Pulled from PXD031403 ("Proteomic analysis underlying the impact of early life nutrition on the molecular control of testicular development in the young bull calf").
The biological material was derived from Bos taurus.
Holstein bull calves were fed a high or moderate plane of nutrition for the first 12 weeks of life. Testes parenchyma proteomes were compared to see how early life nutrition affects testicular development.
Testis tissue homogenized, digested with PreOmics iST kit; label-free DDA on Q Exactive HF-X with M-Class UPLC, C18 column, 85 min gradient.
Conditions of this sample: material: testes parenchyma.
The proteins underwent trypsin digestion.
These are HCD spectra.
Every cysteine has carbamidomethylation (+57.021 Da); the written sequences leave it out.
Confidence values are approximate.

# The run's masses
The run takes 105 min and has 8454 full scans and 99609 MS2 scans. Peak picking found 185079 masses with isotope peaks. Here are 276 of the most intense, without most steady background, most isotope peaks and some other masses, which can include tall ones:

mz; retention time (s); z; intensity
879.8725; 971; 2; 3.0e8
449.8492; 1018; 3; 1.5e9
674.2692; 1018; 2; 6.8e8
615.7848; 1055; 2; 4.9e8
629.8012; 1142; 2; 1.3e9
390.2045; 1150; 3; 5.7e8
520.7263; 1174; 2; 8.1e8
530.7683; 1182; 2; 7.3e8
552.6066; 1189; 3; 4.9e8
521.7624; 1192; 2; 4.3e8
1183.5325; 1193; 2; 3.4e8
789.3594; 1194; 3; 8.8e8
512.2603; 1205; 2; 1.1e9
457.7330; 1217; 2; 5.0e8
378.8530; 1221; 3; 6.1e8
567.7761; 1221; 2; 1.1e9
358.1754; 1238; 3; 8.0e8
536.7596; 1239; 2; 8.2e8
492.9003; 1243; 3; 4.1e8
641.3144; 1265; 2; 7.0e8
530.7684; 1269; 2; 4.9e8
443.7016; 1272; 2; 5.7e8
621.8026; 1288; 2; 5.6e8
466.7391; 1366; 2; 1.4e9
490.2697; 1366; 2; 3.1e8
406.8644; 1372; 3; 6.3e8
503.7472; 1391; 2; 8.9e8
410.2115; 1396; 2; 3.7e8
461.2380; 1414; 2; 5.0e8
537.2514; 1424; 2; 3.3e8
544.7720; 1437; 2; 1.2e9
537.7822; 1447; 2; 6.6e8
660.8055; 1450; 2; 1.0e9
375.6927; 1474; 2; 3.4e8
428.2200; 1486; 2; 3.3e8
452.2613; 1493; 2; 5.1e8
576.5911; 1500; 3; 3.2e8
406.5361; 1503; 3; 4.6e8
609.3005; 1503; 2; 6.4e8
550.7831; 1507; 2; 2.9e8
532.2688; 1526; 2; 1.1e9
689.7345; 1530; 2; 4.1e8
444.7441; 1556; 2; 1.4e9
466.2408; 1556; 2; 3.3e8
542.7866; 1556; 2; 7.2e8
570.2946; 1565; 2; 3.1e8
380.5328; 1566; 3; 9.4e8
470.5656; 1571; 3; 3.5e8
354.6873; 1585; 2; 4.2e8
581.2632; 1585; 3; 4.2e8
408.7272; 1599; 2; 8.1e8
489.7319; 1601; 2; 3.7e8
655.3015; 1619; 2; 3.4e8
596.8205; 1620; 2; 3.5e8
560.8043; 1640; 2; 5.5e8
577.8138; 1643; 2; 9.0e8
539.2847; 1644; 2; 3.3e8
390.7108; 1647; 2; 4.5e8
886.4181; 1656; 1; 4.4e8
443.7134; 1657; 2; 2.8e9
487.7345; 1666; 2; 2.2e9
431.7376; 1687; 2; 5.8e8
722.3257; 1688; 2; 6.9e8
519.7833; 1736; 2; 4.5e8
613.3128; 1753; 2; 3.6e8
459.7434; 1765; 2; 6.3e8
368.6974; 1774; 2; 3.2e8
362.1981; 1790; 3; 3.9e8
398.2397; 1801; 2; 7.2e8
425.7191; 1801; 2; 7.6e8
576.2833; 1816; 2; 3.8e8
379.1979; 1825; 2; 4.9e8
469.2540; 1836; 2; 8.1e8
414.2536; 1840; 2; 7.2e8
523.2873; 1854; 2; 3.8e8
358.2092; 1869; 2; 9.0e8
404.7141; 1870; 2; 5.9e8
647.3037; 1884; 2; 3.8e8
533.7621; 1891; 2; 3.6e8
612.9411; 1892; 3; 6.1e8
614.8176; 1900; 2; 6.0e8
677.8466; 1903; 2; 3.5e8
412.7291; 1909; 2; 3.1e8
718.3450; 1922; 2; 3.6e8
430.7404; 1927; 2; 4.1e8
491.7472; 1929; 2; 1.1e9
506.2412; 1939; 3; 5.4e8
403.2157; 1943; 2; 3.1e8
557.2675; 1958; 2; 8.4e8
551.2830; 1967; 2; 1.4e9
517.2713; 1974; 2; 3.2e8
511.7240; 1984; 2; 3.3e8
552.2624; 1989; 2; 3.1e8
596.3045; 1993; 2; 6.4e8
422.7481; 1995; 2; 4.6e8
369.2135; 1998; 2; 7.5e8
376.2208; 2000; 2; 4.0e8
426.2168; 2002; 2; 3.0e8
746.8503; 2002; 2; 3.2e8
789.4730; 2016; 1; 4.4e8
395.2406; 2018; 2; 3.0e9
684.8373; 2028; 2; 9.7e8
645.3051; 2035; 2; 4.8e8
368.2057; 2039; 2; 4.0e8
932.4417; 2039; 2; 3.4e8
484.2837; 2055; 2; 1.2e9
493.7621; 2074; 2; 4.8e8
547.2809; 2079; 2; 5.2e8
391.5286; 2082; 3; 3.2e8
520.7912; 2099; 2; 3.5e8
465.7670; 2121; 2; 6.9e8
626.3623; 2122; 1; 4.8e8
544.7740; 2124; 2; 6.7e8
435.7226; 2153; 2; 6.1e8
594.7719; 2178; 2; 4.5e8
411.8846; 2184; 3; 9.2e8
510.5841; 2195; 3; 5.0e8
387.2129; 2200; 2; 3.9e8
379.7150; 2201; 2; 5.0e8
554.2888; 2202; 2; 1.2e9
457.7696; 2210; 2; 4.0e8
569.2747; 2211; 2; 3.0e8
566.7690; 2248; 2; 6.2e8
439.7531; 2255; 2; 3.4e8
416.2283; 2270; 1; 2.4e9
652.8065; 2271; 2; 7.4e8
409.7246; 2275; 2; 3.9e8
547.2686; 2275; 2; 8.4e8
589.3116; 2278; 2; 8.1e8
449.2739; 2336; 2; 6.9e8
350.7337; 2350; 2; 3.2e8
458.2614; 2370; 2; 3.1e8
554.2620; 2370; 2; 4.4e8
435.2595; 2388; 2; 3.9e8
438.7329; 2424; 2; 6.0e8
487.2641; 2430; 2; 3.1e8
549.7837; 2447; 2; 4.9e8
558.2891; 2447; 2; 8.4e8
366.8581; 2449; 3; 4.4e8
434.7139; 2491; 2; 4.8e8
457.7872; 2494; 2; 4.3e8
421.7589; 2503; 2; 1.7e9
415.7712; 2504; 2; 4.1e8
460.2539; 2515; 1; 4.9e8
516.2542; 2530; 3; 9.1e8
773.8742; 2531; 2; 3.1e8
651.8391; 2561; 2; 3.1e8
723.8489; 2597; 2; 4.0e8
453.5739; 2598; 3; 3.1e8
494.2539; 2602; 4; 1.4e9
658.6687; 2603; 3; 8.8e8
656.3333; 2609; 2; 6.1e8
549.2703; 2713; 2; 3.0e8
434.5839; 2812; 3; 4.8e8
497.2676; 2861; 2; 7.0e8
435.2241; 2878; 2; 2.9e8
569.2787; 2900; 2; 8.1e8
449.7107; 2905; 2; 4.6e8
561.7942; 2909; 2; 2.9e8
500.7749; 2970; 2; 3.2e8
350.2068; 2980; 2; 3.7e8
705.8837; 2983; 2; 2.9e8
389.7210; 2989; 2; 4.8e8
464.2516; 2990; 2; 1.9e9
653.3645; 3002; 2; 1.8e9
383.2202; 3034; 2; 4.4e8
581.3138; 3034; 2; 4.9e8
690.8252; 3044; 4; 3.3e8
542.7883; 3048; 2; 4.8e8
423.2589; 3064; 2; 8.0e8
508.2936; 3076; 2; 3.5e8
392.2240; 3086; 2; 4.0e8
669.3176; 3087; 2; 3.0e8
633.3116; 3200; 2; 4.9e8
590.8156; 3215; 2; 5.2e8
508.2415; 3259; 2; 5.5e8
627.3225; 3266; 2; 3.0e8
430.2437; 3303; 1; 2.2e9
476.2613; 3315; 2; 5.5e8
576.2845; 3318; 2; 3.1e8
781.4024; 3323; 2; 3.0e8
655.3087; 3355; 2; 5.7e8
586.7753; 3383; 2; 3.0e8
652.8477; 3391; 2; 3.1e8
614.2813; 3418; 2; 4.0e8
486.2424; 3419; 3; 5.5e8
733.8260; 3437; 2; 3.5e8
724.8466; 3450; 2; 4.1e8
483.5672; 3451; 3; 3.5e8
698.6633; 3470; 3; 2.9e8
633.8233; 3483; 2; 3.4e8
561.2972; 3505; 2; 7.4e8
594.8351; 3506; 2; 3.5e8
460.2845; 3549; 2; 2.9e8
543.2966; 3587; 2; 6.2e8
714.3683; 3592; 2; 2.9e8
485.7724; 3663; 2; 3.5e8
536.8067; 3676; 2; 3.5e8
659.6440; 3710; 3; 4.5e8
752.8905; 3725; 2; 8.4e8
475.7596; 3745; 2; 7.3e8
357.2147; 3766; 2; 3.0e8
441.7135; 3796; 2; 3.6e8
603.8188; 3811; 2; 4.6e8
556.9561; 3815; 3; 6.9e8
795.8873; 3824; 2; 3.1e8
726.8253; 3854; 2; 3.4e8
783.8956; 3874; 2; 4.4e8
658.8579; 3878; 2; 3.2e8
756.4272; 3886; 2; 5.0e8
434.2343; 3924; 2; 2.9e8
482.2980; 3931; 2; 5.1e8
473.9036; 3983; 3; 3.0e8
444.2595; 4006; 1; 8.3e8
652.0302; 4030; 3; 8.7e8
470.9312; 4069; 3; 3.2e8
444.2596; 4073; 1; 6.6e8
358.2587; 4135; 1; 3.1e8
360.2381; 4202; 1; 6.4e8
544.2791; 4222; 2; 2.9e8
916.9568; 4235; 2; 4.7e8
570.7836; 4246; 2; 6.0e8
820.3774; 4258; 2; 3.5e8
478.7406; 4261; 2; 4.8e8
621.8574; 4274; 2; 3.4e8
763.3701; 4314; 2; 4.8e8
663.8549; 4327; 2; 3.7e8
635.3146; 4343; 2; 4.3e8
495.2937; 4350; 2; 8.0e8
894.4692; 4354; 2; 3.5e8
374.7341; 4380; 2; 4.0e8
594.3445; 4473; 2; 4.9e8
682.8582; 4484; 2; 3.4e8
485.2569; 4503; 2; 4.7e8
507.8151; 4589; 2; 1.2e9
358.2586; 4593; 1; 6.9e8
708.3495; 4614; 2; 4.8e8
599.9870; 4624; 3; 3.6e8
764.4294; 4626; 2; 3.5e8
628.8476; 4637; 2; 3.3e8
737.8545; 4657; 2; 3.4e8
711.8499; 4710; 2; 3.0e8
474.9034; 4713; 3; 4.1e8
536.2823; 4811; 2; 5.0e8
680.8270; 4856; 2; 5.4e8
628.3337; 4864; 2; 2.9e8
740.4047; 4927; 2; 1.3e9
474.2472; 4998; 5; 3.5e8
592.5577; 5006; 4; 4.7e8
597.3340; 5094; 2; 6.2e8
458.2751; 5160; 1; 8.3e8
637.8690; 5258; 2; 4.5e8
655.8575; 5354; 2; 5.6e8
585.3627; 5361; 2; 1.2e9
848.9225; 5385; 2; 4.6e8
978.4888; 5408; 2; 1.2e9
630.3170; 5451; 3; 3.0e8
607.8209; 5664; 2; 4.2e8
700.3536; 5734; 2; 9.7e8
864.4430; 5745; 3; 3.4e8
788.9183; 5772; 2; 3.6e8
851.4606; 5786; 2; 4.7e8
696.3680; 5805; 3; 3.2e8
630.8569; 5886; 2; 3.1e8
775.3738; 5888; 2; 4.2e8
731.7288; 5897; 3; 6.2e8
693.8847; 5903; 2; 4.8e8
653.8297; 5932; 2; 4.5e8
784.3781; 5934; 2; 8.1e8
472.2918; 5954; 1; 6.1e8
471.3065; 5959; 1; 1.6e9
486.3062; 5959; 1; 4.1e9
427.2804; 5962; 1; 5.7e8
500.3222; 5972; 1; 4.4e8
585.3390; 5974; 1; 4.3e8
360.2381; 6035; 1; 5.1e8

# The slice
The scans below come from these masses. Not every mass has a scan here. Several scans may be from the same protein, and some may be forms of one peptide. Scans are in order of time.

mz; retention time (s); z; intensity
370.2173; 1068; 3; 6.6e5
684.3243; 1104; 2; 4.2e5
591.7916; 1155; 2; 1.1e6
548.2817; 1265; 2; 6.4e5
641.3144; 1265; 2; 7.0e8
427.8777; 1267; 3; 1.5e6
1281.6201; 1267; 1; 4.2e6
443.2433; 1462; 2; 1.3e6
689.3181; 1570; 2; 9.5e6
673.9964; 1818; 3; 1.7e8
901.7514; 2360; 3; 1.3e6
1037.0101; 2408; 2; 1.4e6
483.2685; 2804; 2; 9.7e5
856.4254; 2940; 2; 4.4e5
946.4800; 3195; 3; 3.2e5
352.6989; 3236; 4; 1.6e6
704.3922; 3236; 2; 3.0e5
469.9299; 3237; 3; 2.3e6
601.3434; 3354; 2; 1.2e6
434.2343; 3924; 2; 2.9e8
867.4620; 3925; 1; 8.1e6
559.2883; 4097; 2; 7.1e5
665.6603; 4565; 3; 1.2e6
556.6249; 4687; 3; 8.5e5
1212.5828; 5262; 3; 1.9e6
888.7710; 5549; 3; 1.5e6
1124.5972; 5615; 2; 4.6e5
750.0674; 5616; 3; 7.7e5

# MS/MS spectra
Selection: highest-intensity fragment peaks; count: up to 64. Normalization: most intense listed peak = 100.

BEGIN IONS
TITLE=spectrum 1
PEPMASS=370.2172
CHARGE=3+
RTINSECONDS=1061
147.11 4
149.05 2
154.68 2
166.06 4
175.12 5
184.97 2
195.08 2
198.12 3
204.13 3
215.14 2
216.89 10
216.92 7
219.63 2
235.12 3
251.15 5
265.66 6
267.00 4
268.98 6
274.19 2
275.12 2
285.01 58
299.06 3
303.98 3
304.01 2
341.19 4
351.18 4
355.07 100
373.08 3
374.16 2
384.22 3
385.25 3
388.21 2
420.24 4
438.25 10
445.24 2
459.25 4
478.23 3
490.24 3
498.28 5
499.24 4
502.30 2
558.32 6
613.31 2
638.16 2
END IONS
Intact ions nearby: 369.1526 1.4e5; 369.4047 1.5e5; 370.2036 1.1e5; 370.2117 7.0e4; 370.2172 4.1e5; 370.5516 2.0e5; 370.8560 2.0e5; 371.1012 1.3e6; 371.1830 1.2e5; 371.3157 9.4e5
Peaks accounted for:
147.11: y1
204.13: y2
219.63: y4(2+)
251.15: b2
341.19: y3
388.21: b3
420.24: y4-H2O
438.25: y4
459.25: b4
498.28: y9(2+)
558.32: b5
Call: LHHAVIPHGK
Estimated probability: 90%
Competing matches: none

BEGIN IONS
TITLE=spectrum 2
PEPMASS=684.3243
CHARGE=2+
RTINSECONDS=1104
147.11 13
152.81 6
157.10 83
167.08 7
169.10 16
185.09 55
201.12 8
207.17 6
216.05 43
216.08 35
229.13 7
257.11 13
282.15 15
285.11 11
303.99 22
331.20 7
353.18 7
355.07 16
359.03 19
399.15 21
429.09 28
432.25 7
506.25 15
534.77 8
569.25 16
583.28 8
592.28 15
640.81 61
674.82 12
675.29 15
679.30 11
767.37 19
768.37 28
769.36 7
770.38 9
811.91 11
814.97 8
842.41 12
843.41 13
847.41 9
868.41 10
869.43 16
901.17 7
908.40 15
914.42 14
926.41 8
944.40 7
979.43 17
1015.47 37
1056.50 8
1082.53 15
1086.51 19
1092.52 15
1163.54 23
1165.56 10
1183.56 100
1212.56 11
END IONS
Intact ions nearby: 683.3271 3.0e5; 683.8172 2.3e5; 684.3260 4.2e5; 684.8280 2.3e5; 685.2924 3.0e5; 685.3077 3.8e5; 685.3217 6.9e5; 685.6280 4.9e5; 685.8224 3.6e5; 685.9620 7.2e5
Peaks accounted for:
147.11: y1
157.10: a2
167.08: b2-H2O
169.10: int. PA
185.09: b2
282.15: b3
353.18: b4
506.25: y5
583.28: y12-H2O(2+)
592.28: y12(2+)
640.81: y13(2+)
770.38: y7
914.42: y9
1015.47: y10
1086.51: y11
1165.56: y12-H2O
1183.56: y12
Call: SPPATGSTYGSSQK
Estimated probability: 99%
Competing matches: none

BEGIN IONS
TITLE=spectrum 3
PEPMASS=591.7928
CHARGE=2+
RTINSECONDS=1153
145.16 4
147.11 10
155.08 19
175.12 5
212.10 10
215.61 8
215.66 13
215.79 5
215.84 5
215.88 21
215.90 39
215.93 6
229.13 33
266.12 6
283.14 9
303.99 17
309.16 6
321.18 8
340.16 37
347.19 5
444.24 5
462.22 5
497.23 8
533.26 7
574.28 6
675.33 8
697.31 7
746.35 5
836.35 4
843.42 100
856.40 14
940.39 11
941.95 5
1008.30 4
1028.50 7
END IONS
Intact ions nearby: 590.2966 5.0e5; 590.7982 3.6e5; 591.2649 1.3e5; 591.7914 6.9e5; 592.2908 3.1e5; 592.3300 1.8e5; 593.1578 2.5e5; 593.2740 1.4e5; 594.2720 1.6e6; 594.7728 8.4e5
Peaks accounted for:
147.11: y1
155.08: b2
212.10: b3
283.14: int. PGQ
340.16: b4
347.19: y3
462.22: y4
497.23: int. PAAAAD
533.26: y5
675.33: y7
843.42: y9
1028.50: y11
Call: GPGQPAAAADAEK
Estimated probability: 99%
Competing matches: none

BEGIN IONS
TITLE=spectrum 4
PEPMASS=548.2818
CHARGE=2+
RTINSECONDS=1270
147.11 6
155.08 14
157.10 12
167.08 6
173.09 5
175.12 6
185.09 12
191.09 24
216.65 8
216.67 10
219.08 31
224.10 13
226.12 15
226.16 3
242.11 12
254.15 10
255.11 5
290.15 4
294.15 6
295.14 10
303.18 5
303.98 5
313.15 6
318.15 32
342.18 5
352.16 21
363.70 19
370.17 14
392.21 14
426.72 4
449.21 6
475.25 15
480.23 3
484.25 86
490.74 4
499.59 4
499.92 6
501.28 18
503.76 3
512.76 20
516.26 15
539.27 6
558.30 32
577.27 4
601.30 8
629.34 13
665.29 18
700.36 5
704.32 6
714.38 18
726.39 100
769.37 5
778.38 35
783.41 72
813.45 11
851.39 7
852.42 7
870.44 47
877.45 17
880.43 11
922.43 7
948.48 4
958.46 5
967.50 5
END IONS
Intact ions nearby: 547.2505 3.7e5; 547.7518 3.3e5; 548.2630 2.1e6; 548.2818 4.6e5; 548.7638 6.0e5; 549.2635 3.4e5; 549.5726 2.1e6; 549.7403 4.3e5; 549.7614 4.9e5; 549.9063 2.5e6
Peaks accounted for:
155.08: int. GP
157.10: int. PS-CO
167.08: int. PS-H2O
175.12: y1
185.09: int. PS
224.10: int. GPS-H2O
226.12: b3
242.11: int. GPS
295.14: b4-H2O
303.18: y3
313.15: b4
342.18: a5
352.16: b5-H2O
363.70: y8(2+)
370.17: b5
392.21: y9(2+)
426.72: y10-H2O(2+)
449.21: b6-H2O
475.25: y11-H2O(2+)
484.25: y11(2+)
501.28: y5
503.76: y12-H2O(2+)
512.76: y12(2+)
539.27: precursor-H2O(2+)
558.30: y6
577.27: b8-H2O
629.34: y7
726.39: y8
783.41: y9
870.44: y10
967.50: y11
Call: AGPSGPAGPTGAR
Estimated probability: 99%
Competing matches: none

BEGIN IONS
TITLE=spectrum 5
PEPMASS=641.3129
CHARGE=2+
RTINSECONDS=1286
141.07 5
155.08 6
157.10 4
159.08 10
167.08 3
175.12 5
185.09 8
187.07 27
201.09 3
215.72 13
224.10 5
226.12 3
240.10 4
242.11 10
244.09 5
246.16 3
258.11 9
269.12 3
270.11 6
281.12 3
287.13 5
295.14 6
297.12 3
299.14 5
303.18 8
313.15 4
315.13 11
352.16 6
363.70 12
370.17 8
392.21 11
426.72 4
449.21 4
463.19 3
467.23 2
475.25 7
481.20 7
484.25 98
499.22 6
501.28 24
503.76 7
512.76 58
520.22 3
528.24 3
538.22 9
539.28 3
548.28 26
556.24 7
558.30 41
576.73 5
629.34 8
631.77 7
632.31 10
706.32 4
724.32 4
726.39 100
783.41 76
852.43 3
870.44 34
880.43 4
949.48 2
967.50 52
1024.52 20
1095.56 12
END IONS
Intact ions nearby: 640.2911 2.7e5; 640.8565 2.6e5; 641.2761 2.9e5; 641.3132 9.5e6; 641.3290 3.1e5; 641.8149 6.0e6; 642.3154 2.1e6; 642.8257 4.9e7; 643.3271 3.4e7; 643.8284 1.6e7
Compared with scan 4, the neutral mass is about 186.06 Da heavier. The two peak together, so the shorter may have broken off the longer in the ion source. Shared peaks include that scan's y8, y8(2+), y9, y9(2+), y10, y11, y11(2+) and y12(2+). Shifted by that mass: that scan's b5 to 556.24 (b7 here).
Peaks accounted for:
155.08: int. GP
157.10: int. PS-CO
159.08: a2
167.08: int. PS-H2O
175.12: y1
185.09: int. PS
187.07: b2
201.09: int. EA
224.10: int. GPS-H2O
226.12: int. AGP
240.10: b3-H2O
242.11: int. GPS
246.16: y2
258.11: b3
287.13: a4
297.12: b4-H2O
299.14: int. GPSG
303.18: y3
313.15: int. AGPS
315.13: b4
363.70: y8(2+)
392.21: y9(2+)
426.72: y10-H2O(2+)
467.23: int. PSGPAG
475.25: y11-H2O(2+)
481.20: b6-H2O
484.25: y11(2+)
501.28: y5
503.76: y12-H2O(2+)
512.76: y12(2+)
528.24: a7
538.22: b7-H2O
539.28: y13-H2O(2+)
548.28: y13(2+)
556.24: b7
558.30: y6
629.34: y7
632.31: precursor-H2O(2+)
706.32: b9-H2O
724.32: b9
726.39: y8
783.41: y9
852.43: y10-H2O
870.44: y10
949.48: y11-H2O
967.50: y11
1024.52: y12
1095.56: y13
Call: GEAGPSGPAGPTGAR
Estimated probability: 99%
Competing matches: none

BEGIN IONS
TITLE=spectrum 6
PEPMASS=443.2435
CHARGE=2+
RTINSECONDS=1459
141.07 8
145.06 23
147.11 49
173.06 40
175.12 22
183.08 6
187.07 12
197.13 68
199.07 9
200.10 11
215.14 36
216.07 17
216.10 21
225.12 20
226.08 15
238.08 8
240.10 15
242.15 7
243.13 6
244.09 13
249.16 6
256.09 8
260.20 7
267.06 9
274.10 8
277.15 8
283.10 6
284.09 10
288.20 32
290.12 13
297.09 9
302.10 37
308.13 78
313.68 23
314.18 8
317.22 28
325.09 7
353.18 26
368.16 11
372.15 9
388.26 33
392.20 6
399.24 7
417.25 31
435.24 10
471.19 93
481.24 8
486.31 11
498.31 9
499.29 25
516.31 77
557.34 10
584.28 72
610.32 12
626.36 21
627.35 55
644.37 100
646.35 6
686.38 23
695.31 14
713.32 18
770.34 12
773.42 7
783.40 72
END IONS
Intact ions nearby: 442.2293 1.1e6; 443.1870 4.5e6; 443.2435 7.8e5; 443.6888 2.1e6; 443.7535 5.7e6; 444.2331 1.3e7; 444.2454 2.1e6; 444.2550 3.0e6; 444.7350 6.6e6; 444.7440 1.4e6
Peaks accounted for:
175.12: y1
183.08: b2-NH3
200.10: b2
288.20: y2
486.31: y4
557.34: y5
686.38: y6
Call: AQEAPTLR
Estimated probability: 90%
Competing matches: none

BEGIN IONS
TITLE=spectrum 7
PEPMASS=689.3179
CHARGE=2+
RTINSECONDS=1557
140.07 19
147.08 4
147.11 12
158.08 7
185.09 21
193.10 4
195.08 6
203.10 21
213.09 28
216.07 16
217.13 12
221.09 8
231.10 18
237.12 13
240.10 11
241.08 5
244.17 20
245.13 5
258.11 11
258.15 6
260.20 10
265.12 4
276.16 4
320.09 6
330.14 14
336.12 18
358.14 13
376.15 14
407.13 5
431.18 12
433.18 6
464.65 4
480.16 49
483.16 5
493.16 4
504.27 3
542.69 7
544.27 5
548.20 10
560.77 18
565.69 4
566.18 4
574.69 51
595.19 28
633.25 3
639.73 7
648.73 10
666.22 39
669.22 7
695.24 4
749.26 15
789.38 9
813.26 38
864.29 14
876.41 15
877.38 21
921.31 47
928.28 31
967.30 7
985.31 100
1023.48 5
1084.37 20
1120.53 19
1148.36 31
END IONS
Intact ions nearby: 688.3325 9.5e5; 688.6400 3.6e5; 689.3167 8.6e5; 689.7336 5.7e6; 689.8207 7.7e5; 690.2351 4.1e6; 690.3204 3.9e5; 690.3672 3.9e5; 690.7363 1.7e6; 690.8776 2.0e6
Peaks accounted for:
147.11: y1
240.10: b2-H2O
241.08: b2-NH3
244.17: y2
258.11: b2
560.77: y11(2+)
789.38: y8
876.41: y9
1023.48: y10
1120.53: y11
Call: EQPFSGGTSQDPK
Estimated probability: 90%
Competing matches: none

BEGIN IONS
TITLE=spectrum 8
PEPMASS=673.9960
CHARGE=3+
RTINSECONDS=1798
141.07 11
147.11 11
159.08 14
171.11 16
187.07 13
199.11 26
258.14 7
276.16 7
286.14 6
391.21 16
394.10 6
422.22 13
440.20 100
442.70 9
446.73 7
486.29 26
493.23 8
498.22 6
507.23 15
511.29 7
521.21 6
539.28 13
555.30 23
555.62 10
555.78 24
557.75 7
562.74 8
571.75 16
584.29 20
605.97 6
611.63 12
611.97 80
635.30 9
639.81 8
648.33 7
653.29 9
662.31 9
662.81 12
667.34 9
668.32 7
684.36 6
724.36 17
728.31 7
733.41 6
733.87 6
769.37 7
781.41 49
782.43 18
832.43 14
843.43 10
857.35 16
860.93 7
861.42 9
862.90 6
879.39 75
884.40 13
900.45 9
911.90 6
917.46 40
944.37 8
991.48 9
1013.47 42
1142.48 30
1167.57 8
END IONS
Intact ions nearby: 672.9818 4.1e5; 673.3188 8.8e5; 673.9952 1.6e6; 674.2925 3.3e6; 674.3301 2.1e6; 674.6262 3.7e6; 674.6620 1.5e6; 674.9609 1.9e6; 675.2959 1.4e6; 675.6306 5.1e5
Peaks accounted for:
159.08: a2
187.07: b2
422.22: y8(2+)
539.28: int. P[Oxidation]GPTGI
555.78: y11(2+)
584.29: y12(2+)
611.97: y19(3+)
639.81: y13-NH3(2+)
668.32: precursor-NH3(3+)
724.36: y15-H2O(2+)
832.43: y17(2+)
843.43: y8
860.93: y18(2+)
900.45: y9
917.46: y19(2+)
1167.57: y12
Call: GEP[Oxidation]GPTGIQGPP[Oxidation]GPAGEEGKR
Estimated probability: 35%
Competing matches: none

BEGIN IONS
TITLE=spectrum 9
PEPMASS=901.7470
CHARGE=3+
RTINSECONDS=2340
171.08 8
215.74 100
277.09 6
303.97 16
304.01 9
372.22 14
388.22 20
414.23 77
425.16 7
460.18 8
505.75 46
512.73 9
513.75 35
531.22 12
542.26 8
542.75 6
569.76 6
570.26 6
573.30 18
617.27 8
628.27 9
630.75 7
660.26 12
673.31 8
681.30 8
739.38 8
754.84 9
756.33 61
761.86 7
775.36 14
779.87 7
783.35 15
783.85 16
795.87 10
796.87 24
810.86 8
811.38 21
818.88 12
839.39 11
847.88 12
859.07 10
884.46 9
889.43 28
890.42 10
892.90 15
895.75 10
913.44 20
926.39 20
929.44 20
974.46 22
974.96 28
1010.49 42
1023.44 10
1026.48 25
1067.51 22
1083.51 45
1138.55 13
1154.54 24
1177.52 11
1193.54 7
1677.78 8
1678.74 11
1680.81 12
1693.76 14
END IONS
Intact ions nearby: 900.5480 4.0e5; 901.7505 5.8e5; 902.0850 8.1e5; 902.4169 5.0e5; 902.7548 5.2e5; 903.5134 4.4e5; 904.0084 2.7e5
Peaks accounted for:
171.08: int. P[Oxidation]G
388.22: y4
513.75: y11(2+)
542.26: y12(2+)
570.26: b6
573.30: y6
628.27: int. P[Oxidation]GDRGE
673.31: b15(2+)
756.33: b8
775.36: b17(2+)
783.85: y18-NH3(2+)
810.86: b18(2+)
839.39: b19(2+)
859.07: y28(3+)
889.43: y20(2+)
895.75: precursor-H2O(3+)
926.39: b10
929.44: y10
974.46: y22(2+)
974.96: y22(2+) iso1
1023.44: b11
1026.48: y11
1067.51: y24(2+)
1083.51: y12
1154.54: y13
1177.52: b13
1677.78: b19
1680.81: y19
Call: GAP[Oxidation]GDRGEP[Oxidation]GPPGPAGFAGPP[Oxidation]GADGQP[Oxidation]GAK
Estimated probability: 25%
Competing matches: GAP[Oxidation]GDRGEP[Oxidation]GPP[Oxidation]GPAGFAGPPGADGQP[Oxidation]GAK, 10%
Same sequence; the site is what is uncertain.

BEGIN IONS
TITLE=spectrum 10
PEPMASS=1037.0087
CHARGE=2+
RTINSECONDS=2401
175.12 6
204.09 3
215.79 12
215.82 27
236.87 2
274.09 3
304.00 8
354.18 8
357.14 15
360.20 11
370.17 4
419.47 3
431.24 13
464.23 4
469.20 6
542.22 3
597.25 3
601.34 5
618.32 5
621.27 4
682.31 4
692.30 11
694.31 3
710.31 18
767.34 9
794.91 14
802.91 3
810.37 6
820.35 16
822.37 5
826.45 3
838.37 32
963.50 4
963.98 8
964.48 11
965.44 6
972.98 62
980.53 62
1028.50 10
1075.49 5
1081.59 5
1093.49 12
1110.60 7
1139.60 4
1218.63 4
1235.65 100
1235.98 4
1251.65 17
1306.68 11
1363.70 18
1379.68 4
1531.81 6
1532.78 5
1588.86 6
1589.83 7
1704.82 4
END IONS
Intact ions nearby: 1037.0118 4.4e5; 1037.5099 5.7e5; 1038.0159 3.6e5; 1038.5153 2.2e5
Peaks accounted for:
175.12: y1
357.14: int. P[Oxidation]GAD
360.20: y3
370.17: b5
431.24: y4
542.22: b7
601.34: y6
618.32: y13(2+)
621.27: b8-H2O
692.30: b9-H2O
710.31: b9
767.34: b10
794.91: y18(2+)
810.37: a11
820.35: b11-H2O
826.45: y8
838.37: b11
963.50: y10-NH3
963.98: y22-H2O(2+)
964.48: y22-NH3(2+)
972.98: y22(2+)
980.53: y10
1028.50: precursor-NH3(2+)
1075.49: b14-H2O
1081.59: y11
1093.49: b14
1218.63: y13-NH3
1235.65: y13
1306.68: y14
1363.70: y15
1531.81: y17
Call: GAP[Oxidation]GADGPAGAPGTPGPQGIAGQR
Estimated probability: 45%
Competing matches: none

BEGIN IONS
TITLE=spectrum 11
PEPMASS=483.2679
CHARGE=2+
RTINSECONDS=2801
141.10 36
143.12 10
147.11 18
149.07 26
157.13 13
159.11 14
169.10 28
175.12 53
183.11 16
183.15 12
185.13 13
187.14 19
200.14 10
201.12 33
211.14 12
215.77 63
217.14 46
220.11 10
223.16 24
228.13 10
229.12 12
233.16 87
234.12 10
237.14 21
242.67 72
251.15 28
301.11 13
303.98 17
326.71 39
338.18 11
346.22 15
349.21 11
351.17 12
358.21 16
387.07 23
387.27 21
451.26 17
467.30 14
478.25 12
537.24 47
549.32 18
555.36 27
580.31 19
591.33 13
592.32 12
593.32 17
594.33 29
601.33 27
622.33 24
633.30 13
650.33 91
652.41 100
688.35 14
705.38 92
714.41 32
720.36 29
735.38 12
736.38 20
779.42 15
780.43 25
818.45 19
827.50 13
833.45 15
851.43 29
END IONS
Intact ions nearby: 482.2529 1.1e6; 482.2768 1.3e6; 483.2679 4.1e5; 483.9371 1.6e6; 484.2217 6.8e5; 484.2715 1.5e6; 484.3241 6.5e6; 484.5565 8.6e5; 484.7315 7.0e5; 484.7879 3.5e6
Peaks accounted for:
147.11: y1
233.16: a2
349.21: y3
478.25: y4
591.33: y5
688.35: y6-NH3
705.38: y6
818.45: y7
Call: FINIETTK
Estimated probability: 99%
Competing matches: none

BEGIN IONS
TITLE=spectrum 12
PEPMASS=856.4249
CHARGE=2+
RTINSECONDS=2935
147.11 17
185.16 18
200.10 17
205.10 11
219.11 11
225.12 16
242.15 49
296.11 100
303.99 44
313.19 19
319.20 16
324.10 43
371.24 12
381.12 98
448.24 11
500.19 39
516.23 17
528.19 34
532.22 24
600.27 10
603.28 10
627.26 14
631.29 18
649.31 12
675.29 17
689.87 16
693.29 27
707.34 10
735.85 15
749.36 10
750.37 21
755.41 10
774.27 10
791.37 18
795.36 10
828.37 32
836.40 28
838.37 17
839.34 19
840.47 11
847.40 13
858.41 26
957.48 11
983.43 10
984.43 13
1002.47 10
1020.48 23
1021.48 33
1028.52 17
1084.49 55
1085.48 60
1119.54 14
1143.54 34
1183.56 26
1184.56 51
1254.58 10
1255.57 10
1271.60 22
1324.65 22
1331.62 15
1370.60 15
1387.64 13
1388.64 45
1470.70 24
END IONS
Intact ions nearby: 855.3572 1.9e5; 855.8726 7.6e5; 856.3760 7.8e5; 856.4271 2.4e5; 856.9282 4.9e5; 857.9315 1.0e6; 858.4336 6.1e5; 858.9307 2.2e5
Peaks accounted for: -
Call: no reliable match

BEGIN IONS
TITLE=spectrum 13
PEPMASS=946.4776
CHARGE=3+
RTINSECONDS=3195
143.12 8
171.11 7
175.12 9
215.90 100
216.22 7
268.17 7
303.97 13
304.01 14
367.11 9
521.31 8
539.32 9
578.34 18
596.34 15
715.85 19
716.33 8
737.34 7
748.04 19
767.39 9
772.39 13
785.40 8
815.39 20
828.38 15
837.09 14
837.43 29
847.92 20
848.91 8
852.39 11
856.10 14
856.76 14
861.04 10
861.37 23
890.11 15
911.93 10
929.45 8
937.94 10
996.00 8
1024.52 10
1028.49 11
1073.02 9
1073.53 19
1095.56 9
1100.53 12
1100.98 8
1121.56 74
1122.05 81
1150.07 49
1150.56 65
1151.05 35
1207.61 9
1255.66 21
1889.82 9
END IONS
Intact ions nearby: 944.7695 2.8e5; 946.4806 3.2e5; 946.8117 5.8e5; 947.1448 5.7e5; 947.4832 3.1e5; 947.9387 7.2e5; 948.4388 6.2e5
Peaks accounted for:
143.12: a2
171.11: b2
175.12: y1
268.17: int. GPI
521.31: b6-H2O
539.32: b6
578.34: b7-H2O
596.34: b7
847.92: y19(2+)
856.10: y30(3+)
911.93: y21(2+)
996.00: y23(2+)
1024.52: y12
1073.02: y25(2+)
1095.56: y13
1121.56: y26(2+)
1150.07: y27(2+)
Call: GLTGPIGPPGPAGAP[Oxidation]GDKGEAGPSGPAGPTGAR
Estimated probability: 35%
Competing matches: none

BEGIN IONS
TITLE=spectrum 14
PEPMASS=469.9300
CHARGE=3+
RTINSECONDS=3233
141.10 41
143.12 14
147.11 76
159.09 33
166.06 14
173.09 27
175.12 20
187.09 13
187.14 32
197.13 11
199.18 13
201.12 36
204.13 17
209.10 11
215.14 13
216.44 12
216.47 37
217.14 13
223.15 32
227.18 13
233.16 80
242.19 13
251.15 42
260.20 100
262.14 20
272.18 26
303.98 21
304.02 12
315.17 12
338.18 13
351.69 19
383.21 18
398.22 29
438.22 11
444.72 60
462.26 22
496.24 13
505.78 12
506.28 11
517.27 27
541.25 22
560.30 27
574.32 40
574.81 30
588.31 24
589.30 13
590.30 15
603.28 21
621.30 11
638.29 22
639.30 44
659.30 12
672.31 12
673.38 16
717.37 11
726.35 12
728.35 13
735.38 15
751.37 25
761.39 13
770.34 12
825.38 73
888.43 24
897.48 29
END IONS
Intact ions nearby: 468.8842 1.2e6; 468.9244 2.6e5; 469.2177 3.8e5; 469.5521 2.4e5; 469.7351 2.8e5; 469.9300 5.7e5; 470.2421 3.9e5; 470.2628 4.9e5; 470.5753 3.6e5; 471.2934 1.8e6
Peaks accounted for:
147.11: y1
233.16: a2
242.19: y2-H2O
260.20: y2
338.18: int. HIS
383.21: y10(3+)
398.22: b3
505.78: y9(2+)
560.30: y5
574.32: y10(2+)
673.38: y6
897.48: y8
Call: FIHISHLNADIK
Estimated probability: 99%
Competing matches: none

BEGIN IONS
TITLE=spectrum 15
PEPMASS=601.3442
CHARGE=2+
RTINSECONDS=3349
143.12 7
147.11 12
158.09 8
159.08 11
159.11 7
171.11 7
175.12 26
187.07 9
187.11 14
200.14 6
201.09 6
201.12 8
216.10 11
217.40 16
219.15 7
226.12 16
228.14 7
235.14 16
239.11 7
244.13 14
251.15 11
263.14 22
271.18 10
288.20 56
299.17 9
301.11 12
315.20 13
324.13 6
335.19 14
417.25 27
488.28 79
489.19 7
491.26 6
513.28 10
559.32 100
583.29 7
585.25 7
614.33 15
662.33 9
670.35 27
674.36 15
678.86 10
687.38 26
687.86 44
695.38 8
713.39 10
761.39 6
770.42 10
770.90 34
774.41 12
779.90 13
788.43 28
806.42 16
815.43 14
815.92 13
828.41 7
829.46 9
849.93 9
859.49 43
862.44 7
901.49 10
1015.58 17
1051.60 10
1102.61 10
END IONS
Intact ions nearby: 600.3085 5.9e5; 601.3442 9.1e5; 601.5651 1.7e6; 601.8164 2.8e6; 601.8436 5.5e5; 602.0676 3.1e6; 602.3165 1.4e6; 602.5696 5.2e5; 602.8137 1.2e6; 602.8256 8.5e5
Peaks accounted for:
147.11: y1
159.11: a2
187.11: b2
226.12: b3-H2O
244.13: b3
859.49: y8
1015.58: y10
1102.61: y11
Call: VSGVATDIQALK
Estimated probability: 90%
Competing matches: none

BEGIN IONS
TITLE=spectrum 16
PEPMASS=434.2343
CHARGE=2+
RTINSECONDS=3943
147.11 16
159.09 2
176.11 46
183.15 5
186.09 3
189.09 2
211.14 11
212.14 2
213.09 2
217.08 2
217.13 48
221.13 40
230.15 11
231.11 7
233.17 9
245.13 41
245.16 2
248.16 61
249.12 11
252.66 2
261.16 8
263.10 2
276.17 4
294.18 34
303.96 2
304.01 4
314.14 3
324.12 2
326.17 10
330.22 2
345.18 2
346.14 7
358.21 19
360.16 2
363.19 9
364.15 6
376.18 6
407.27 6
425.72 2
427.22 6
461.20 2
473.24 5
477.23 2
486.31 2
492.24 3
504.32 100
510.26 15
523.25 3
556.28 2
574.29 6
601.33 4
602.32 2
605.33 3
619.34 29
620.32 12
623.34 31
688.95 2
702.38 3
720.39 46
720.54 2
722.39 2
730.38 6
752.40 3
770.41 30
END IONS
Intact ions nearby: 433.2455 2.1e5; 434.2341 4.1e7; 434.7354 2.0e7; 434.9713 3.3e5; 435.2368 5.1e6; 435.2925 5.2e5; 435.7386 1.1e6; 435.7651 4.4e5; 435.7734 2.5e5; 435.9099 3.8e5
Peaks accounted for:
147.11: y1
183.15: int. PL-CO
189.09: int. TD-CO
211.14: int. PL
213.09: int. DP
217.08: int. TD
221.13: a2
231.11: b2-H2O
233.17: int. LF-CO
249.12: b2
252.66: y4(2+)
261.16: int. LF
276.17: y2-H2O
294.18: y2
314.14: int. TDP
326.17: int. DPL
346.14: b3-H2O
358.21: int. PLF
364.15: b3
407.27: y3
425.72: precursor-NH3(2+)
427.22: int. TDPL
461.20: b4
473.24: int. DPLF
486.31: y4-H2O
504.32: y4
556.28: b5-H2O
574.29: b5
601.33: y5-H2O
602.32: y5-NH3
619.34: y5
702.38: y6-H2O
720.39: y6
Call: FTDPLFK
Estimated probability: 99%
Competing matches: none

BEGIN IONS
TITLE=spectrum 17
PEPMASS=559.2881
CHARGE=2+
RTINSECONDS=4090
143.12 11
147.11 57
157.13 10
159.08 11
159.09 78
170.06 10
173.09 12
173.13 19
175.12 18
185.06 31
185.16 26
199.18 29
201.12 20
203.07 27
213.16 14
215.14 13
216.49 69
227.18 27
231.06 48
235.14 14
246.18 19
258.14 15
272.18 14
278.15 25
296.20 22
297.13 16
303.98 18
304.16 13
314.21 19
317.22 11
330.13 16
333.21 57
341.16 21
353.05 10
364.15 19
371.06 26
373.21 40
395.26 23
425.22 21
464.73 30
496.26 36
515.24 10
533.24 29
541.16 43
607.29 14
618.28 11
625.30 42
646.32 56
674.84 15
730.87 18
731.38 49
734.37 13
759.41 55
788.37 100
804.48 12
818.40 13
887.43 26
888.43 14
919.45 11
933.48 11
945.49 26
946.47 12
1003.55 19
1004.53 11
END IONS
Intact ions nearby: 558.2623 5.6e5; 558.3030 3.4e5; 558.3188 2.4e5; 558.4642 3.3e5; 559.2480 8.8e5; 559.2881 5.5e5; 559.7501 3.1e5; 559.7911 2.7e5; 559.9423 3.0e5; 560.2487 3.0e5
Peaks accounted for:
147.11: y1
159.09: immonium W
173.09: b2
258.14: y2-H2O
341.16: b3-H2O
373.21: y3
464.73: y7-NH3(2+)
533.24: y4
646.32: y5
759.41: y6
945.49: y7
Call: ATWLLCPEK
Estimated probability: 99%
Competing matches: none
Probable co-eluting peptide: DDVYEAFMK (2+), giving b2 231.06, y2 278.15, b3 330.13, y3 425.22, y4 496.26, y5 625.30, y6 788.37, y7 887.43

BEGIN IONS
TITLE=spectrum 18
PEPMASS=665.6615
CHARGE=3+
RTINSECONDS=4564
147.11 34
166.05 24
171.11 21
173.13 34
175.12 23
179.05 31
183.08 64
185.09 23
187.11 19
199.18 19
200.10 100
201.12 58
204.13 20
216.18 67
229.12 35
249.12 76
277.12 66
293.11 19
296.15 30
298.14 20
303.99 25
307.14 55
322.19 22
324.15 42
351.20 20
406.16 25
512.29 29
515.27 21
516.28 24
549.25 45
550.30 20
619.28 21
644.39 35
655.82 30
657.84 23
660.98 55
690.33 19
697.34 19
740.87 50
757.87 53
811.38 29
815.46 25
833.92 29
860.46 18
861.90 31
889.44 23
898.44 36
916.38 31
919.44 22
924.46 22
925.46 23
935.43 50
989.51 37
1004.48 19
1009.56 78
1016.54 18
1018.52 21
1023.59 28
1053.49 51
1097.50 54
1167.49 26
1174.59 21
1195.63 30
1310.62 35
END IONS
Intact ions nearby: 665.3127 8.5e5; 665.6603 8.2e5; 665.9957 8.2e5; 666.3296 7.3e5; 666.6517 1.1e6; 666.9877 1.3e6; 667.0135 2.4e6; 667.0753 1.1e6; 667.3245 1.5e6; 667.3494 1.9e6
Peaks accounted for:
179.05: y1
183.08: b2-NH3
200.10: b2
307.14: y2
655.82: y10(2+)
740.87: y12(2+)
833.92: y14(2+)
889.44: y15-H2O(2+)
898.44: y15(2+)
919.44: y7
1018.52: y8
1310.62: y10
Call: AQESVGIYEVTHQFVKC
Estimated probability: 99%
Competing matches: none
Probable co-eluting peptide: FEELNM[Oxidation]DLFR (2+), giving y1 175.12, b2 277.12, y2 322.19, b3 406.16, y4 550.30, y5 697.34, y6 811.38

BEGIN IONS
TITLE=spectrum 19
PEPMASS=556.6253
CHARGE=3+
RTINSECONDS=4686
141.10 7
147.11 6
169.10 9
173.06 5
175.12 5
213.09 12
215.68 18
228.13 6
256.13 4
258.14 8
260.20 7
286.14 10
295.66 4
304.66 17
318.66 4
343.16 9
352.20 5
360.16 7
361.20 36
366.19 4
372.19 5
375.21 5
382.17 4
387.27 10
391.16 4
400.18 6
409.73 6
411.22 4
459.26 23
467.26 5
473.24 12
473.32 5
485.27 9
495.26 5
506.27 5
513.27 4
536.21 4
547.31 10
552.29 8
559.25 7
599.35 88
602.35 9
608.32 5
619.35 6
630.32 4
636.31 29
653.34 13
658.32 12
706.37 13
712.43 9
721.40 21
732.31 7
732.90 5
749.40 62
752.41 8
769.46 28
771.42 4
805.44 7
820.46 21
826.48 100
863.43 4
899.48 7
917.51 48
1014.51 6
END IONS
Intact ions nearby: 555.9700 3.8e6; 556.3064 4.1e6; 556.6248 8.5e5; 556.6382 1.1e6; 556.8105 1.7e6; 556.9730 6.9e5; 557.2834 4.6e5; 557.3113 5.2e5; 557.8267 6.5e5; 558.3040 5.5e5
Peaks accounted for:
147.11: y1
536.21: b5
602.35: y12(2+)
619.35: y6
706.37: y7
805.44: y8
863.43: b8
Call: HDDPALTLVSGLTSNK
Estimated probability: 45%
Competing matches: none

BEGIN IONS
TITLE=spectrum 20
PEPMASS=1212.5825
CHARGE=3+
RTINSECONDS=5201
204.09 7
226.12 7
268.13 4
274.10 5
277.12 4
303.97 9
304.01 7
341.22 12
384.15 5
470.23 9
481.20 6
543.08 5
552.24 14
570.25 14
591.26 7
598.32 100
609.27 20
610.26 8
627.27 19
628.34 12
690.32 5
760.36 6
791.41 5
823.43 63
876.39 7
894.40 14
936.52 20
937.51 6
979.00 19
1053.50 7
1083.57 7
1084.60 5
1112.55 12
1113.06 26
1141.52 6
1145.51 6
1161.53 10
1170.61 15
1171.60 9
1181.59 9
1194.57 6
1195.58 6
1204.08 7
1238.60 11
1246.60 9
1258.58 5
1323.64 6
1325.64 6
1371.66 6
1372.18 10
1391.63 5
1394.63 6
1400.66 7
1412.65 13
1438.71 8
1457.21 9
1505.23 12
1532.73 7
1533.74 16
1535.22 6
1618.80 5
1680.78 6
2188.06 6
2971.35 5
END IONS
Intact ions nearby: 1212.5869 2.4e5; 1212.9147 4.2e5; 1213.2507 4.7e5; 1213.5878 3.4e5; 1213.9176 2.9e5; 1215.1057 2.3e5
Peaks accounted for:
226.12: int. PQ
268.13: int. GP[Oxidation]P
384.15: b5-H2O
481.20: b6-H2O
552.24: b7-H2O
570.25: b7
598.32: y5
609.27: b8-H2O
627.27: b8
823.43: y7
876.39: b11-H2O
894.40: b11
936.52: y8
979.00: y18(2+)
1083.57: y9
1112.55: y21(2+)
1161.53: b14
1170.61: y10
1258.58: b15
1371.66: y27(2+)
1394.63: b17-H2O
1412.65: b17
1505.23: y30(2+)
1533.74: y31(2+)
1618.80: y14
Call: TGDAGPAGP[Oxidation]PGPP[Oxidation]GPPGPP[Oxidation]GPPSGGYDLSFLPQPPQEK
Estimated probability: 20%
Competing matches: TGDAGPAGPP[Oxidation]GPP[Oxidation]GPPGP[Oxidation]PGPPSGGYDLSFLPQPPQEK, 20%
Same sequence; the site is what is uncertain.

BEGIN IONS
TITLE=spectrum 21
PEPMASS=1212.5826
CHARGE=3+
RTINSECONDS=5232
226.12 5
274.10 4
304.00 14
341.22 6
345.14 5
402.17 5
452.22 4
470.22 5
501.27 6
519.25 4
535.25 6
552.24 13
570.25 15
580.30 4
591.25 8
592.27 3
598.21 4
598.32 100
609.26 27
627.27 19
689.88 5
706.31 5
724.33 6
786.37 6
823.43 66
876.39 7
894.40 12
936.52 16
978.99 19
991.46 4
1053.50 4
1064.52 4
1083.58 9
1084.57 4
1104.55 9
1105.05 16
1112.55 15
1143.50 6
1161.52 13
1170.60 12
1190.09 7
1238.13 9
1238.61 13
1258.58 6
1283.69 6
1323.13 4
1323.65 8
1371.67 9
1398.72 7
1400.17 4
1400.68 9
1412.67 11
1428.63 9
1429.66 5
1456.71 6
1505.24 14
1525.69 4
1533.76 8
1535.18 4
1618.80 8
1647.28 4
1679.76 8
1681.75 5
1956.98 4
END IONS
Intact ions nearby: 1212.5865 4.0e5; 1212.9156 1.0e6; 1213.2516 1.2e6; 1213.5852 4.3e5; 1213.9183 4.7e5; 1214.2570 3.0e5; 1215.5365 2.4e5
Peaks accounted for:
226.12: int. PQ
274.10: b3
345.14: b4
402.17: b5
452.22: int. PPQE
501.27: y4
519.25: int. PP[Oxidation]GPPG
552.24: b7-H2O
570.25: b7
580.30: y5-H2O
598.32: y5
609.26: b8-H2O
627.27: b8
706.31: b9-H2O
724.33: b9
823.43: y7
876.39: b11-H2O
894.40: b11
936.52: y8
978.99: y18(2+)
991.46: b12
1083.58: y9
1104.55: y21(2+)
1105.05: y21(2+) iso1
1143.50: b14-H2O
1161.52: b14
1170.60: y10
1238.13: y24(2+)
1258.58: b15
1283.69: y11
1323.13: y26(2+)
1371.67: y27(2+)
1398.72: y12
1400.17: y28(2+)
1428.63: b17
1456.71: y29(2+)
1505.24: y30(2+)
1525.69: b18
1533.76: y31(2+)
1618.80: y14
1679.76: b20
1956.98: y18
Call: TGDAGPAGPP[Oxidation]GPP[Oxidation]GPP[Oxidation]GPPGPPSGGYDLSFLPQPPQEK
Estimated probability: 40%
Competing matches: TGDAGPAGPP[Oxidation]GPP[Oxidation]GPPGPP[Oxidation]GPPSGGYDLSFLPQPPQEK, 25%
Same sequence; the site is what is uncertain.

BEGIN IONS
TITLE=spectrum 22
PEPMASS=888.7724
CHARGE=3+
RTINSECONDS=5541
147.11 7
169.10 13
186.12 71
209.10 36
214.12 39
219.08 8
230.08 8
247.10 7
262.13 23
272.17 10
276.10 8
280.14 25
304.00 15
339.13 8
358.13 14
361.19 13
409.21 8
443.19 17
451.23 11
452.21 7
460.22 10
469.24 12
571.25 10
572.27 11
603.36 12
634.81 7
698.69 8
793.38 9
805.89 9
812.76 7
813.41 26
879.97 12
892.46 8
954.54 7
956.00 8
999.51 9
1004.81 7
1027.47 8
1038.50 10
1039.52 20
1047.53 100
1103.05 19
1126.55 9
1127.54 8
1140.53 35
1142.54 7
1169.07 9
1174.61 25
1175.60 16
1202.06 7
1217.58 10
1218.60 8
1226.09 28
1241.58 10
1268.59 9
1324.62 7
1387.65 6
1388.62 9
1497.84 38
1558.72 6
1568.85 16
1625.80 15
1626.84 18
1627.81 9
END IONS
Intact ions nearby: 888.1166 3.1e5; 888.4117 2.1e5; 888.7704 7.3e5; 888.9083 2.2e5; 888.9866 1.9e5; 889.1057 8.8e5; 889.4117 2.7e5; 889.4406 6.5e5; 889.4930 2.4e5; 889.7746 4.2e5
Peaks accounted for:
147.11: y1
186.12: a2
214.12: b2
230.08: int. ND
358.13: int. NDQ
409.21: y3
443.19: b4
469.24: int. PSGNL
571.25: b5
572.27: y4
634.81: y10(2+)
813.41: y6
1038.50: b19-NH3(2+)
1047.53: y18(2+)
1103.05: y19-NH3(2+)
1140.53: y9
1169.07: y20(2+)
1217.58: y21-NH3(2+)
1226.09: y21(2+)
1268.59: y10
1625.80: y13
Call: NVNDQPSGNLPFLKPDDIQYFDK
Estimated probability: 99%
Competing matches: none

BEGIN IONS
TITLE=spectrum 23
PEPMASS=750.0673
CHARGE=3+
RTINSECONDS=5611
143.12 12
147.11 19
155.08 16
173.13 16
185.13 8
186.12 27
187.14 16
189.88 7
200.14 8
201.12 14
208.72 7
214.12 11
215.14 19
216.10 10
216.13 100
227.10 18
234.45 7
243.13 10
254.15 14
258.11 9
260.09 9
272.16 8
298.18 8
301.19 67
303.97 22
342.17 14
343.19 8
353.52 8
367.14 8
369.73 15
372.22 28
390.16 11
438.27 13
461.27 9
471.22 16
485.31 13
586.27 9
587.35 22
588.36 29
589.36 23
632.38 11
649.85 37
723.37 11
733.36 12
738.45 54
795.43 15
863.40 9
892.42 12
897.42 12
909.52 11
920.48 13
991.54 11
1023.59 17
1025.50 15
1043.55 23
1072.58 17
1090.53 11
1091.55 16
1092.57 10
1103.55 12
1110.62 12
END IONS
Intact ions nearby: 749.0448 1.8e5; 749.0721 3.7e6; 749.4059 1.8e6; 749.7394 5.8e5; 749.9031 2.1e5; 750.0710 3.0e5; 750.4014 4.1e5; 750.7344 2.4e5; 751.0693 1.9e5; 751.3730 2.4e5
Peaks accounted for:
147.11: y1
186.12: a2
214.12: b2
254.15: int. PGV
258.11: int. EAG
260.09: int. SGD
298.18: int. PSL
301.19: y3
342.17: b3
369.73: y8(2+)
372.22: y4
438.27: int. PGVLA
471.22: b4
485.31: y5
738.45: y8
897.42: b8
1023.59: y11
1025.50: b10
1110.62: y12
Call: NVQEPSLEAGLSGDLPGVLAPGK
Estimated probability: 99%
Competing matches: none

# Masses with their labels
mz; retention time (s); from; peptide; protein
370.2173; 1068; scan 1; LHHAVIPHGK; NDUFA9
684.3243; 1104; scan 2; SPPATGSTYGSSQK; THRAP3
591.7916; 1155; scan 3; GPGQPAAAADAEK; BCR
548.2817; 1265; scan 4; AGPSGPAGPTGAR; COL1A1
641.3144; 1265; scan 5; GEAGPSGPAGPTGAR; COL1A1
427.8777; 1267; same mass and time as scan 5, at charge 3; GEAGPSGPAGPTGAR; COL1A1
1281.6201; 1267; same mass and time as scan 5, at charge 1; GEAGPSGPAGPTGAR; COL1A1
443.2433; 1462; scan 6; AQEAPTLR; PDIA2
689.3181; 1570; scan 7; EQPFSGGTSQDPK; THRAP3
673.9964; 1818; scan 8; GEP[Oxidation]GPTGIQGPP[Oxidation]GPAGEEGKR (only a guess); COL1A1, if the peptide is right
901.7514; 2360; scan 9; GAP[Oxidation]GDRGEP[Oxidation]GPPGPAGFAGPP[Oxidation]GADGQP[Oxidation]GAK (only a guess); COL1A1, if the peptide is right
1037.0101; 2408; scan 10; GAP[Oxidation]GADGPAGAPGTPGPQGIAGQR (only a guess); COL1A1, if the peptide is right
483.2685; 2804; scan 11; FINIETTK; PDIA2
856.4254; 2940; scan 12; unknown; -
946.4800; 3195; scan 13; GLTGPIGPPGPAGAP[Oxidation]GDKGEAGPSGPAGPTGAR (only a guess); COL1A1, if the peptide is right
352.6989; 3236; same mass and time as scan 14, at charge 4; FIHISHLNADIK; NDUFA9
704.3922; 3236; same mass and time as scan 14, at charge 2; FIHISHLNADIK; NDUFA9
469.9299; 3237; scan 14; FIHISHLNADIK; NDUFA9
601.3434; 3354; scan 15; VSGVATDIQALK; BCR
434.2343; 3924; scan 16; FTDPLFK; SAA1
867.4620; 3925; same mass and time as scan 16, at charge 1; FTDPLFK; SAA1
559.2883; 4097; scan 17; ATWLLCPEK; RUSF1
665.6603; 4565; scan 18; AQESVGIYEVTHQFVKC; CZIB
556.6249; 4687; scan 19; HDDPALTLVSGLTSNK (only a guess); PDXDC1, if the peptide is right
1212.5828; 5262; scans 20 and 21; TGDAGPAGPP[Oxidation]GPP[Oxidation]GPP[Oxidation]GPPGPPSGGYDLSFLPQPPQEK (only a guess); COL1A1, if the peptide is right
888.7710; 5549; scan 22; NVNDQPSGNLPFLKPDDIQYFDK; SF3B1
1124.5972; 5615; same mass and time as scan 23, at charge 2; NVQEPSLEAGLSGDLPGVLAPGK; GRAMD1B
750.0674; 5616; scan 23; NVQEPSLEAGLSGDLPGVLAPGK; GRAMD1B

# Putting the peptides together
- Scans 1 and 14: 2 peptides of NADH dehydrogenase [ubiquinone] 1 alpha subcomplex subunit 9, mitochondrial (NDUFA9, P34943). These scans cover residues 36-45 and 164-175 of its 380 residues.
- Scans 2 and 7: 2 peptides of Thyroid hormone receptor associated protein 3 (THRAP3, A0A3Q1NI32). These scans cover residues 203-215 and 321-334 of its 958 residues.
- Scans 3 and 15: 2 peptides of BCR activator of RhoGEF and GTPase (BCR, A0A3Q1M4M7). These scans cover residues 165-177 and 1103-1114 of its 1283 residues.
- Scans 4 and 5: 2 peptides of Collagen alpha-1(I) chain (COL1A1, P02453). These scans cover residues 781-795 of its 1463 residues. Scans 8, 9, 10, 13, 20 and 21 may belong here too.
- Scans 6 and 11: 2 peptides of protein disulfide-isomerase (PDIA2, F1N602). These scans cover residues 475-490 of its 680 residues.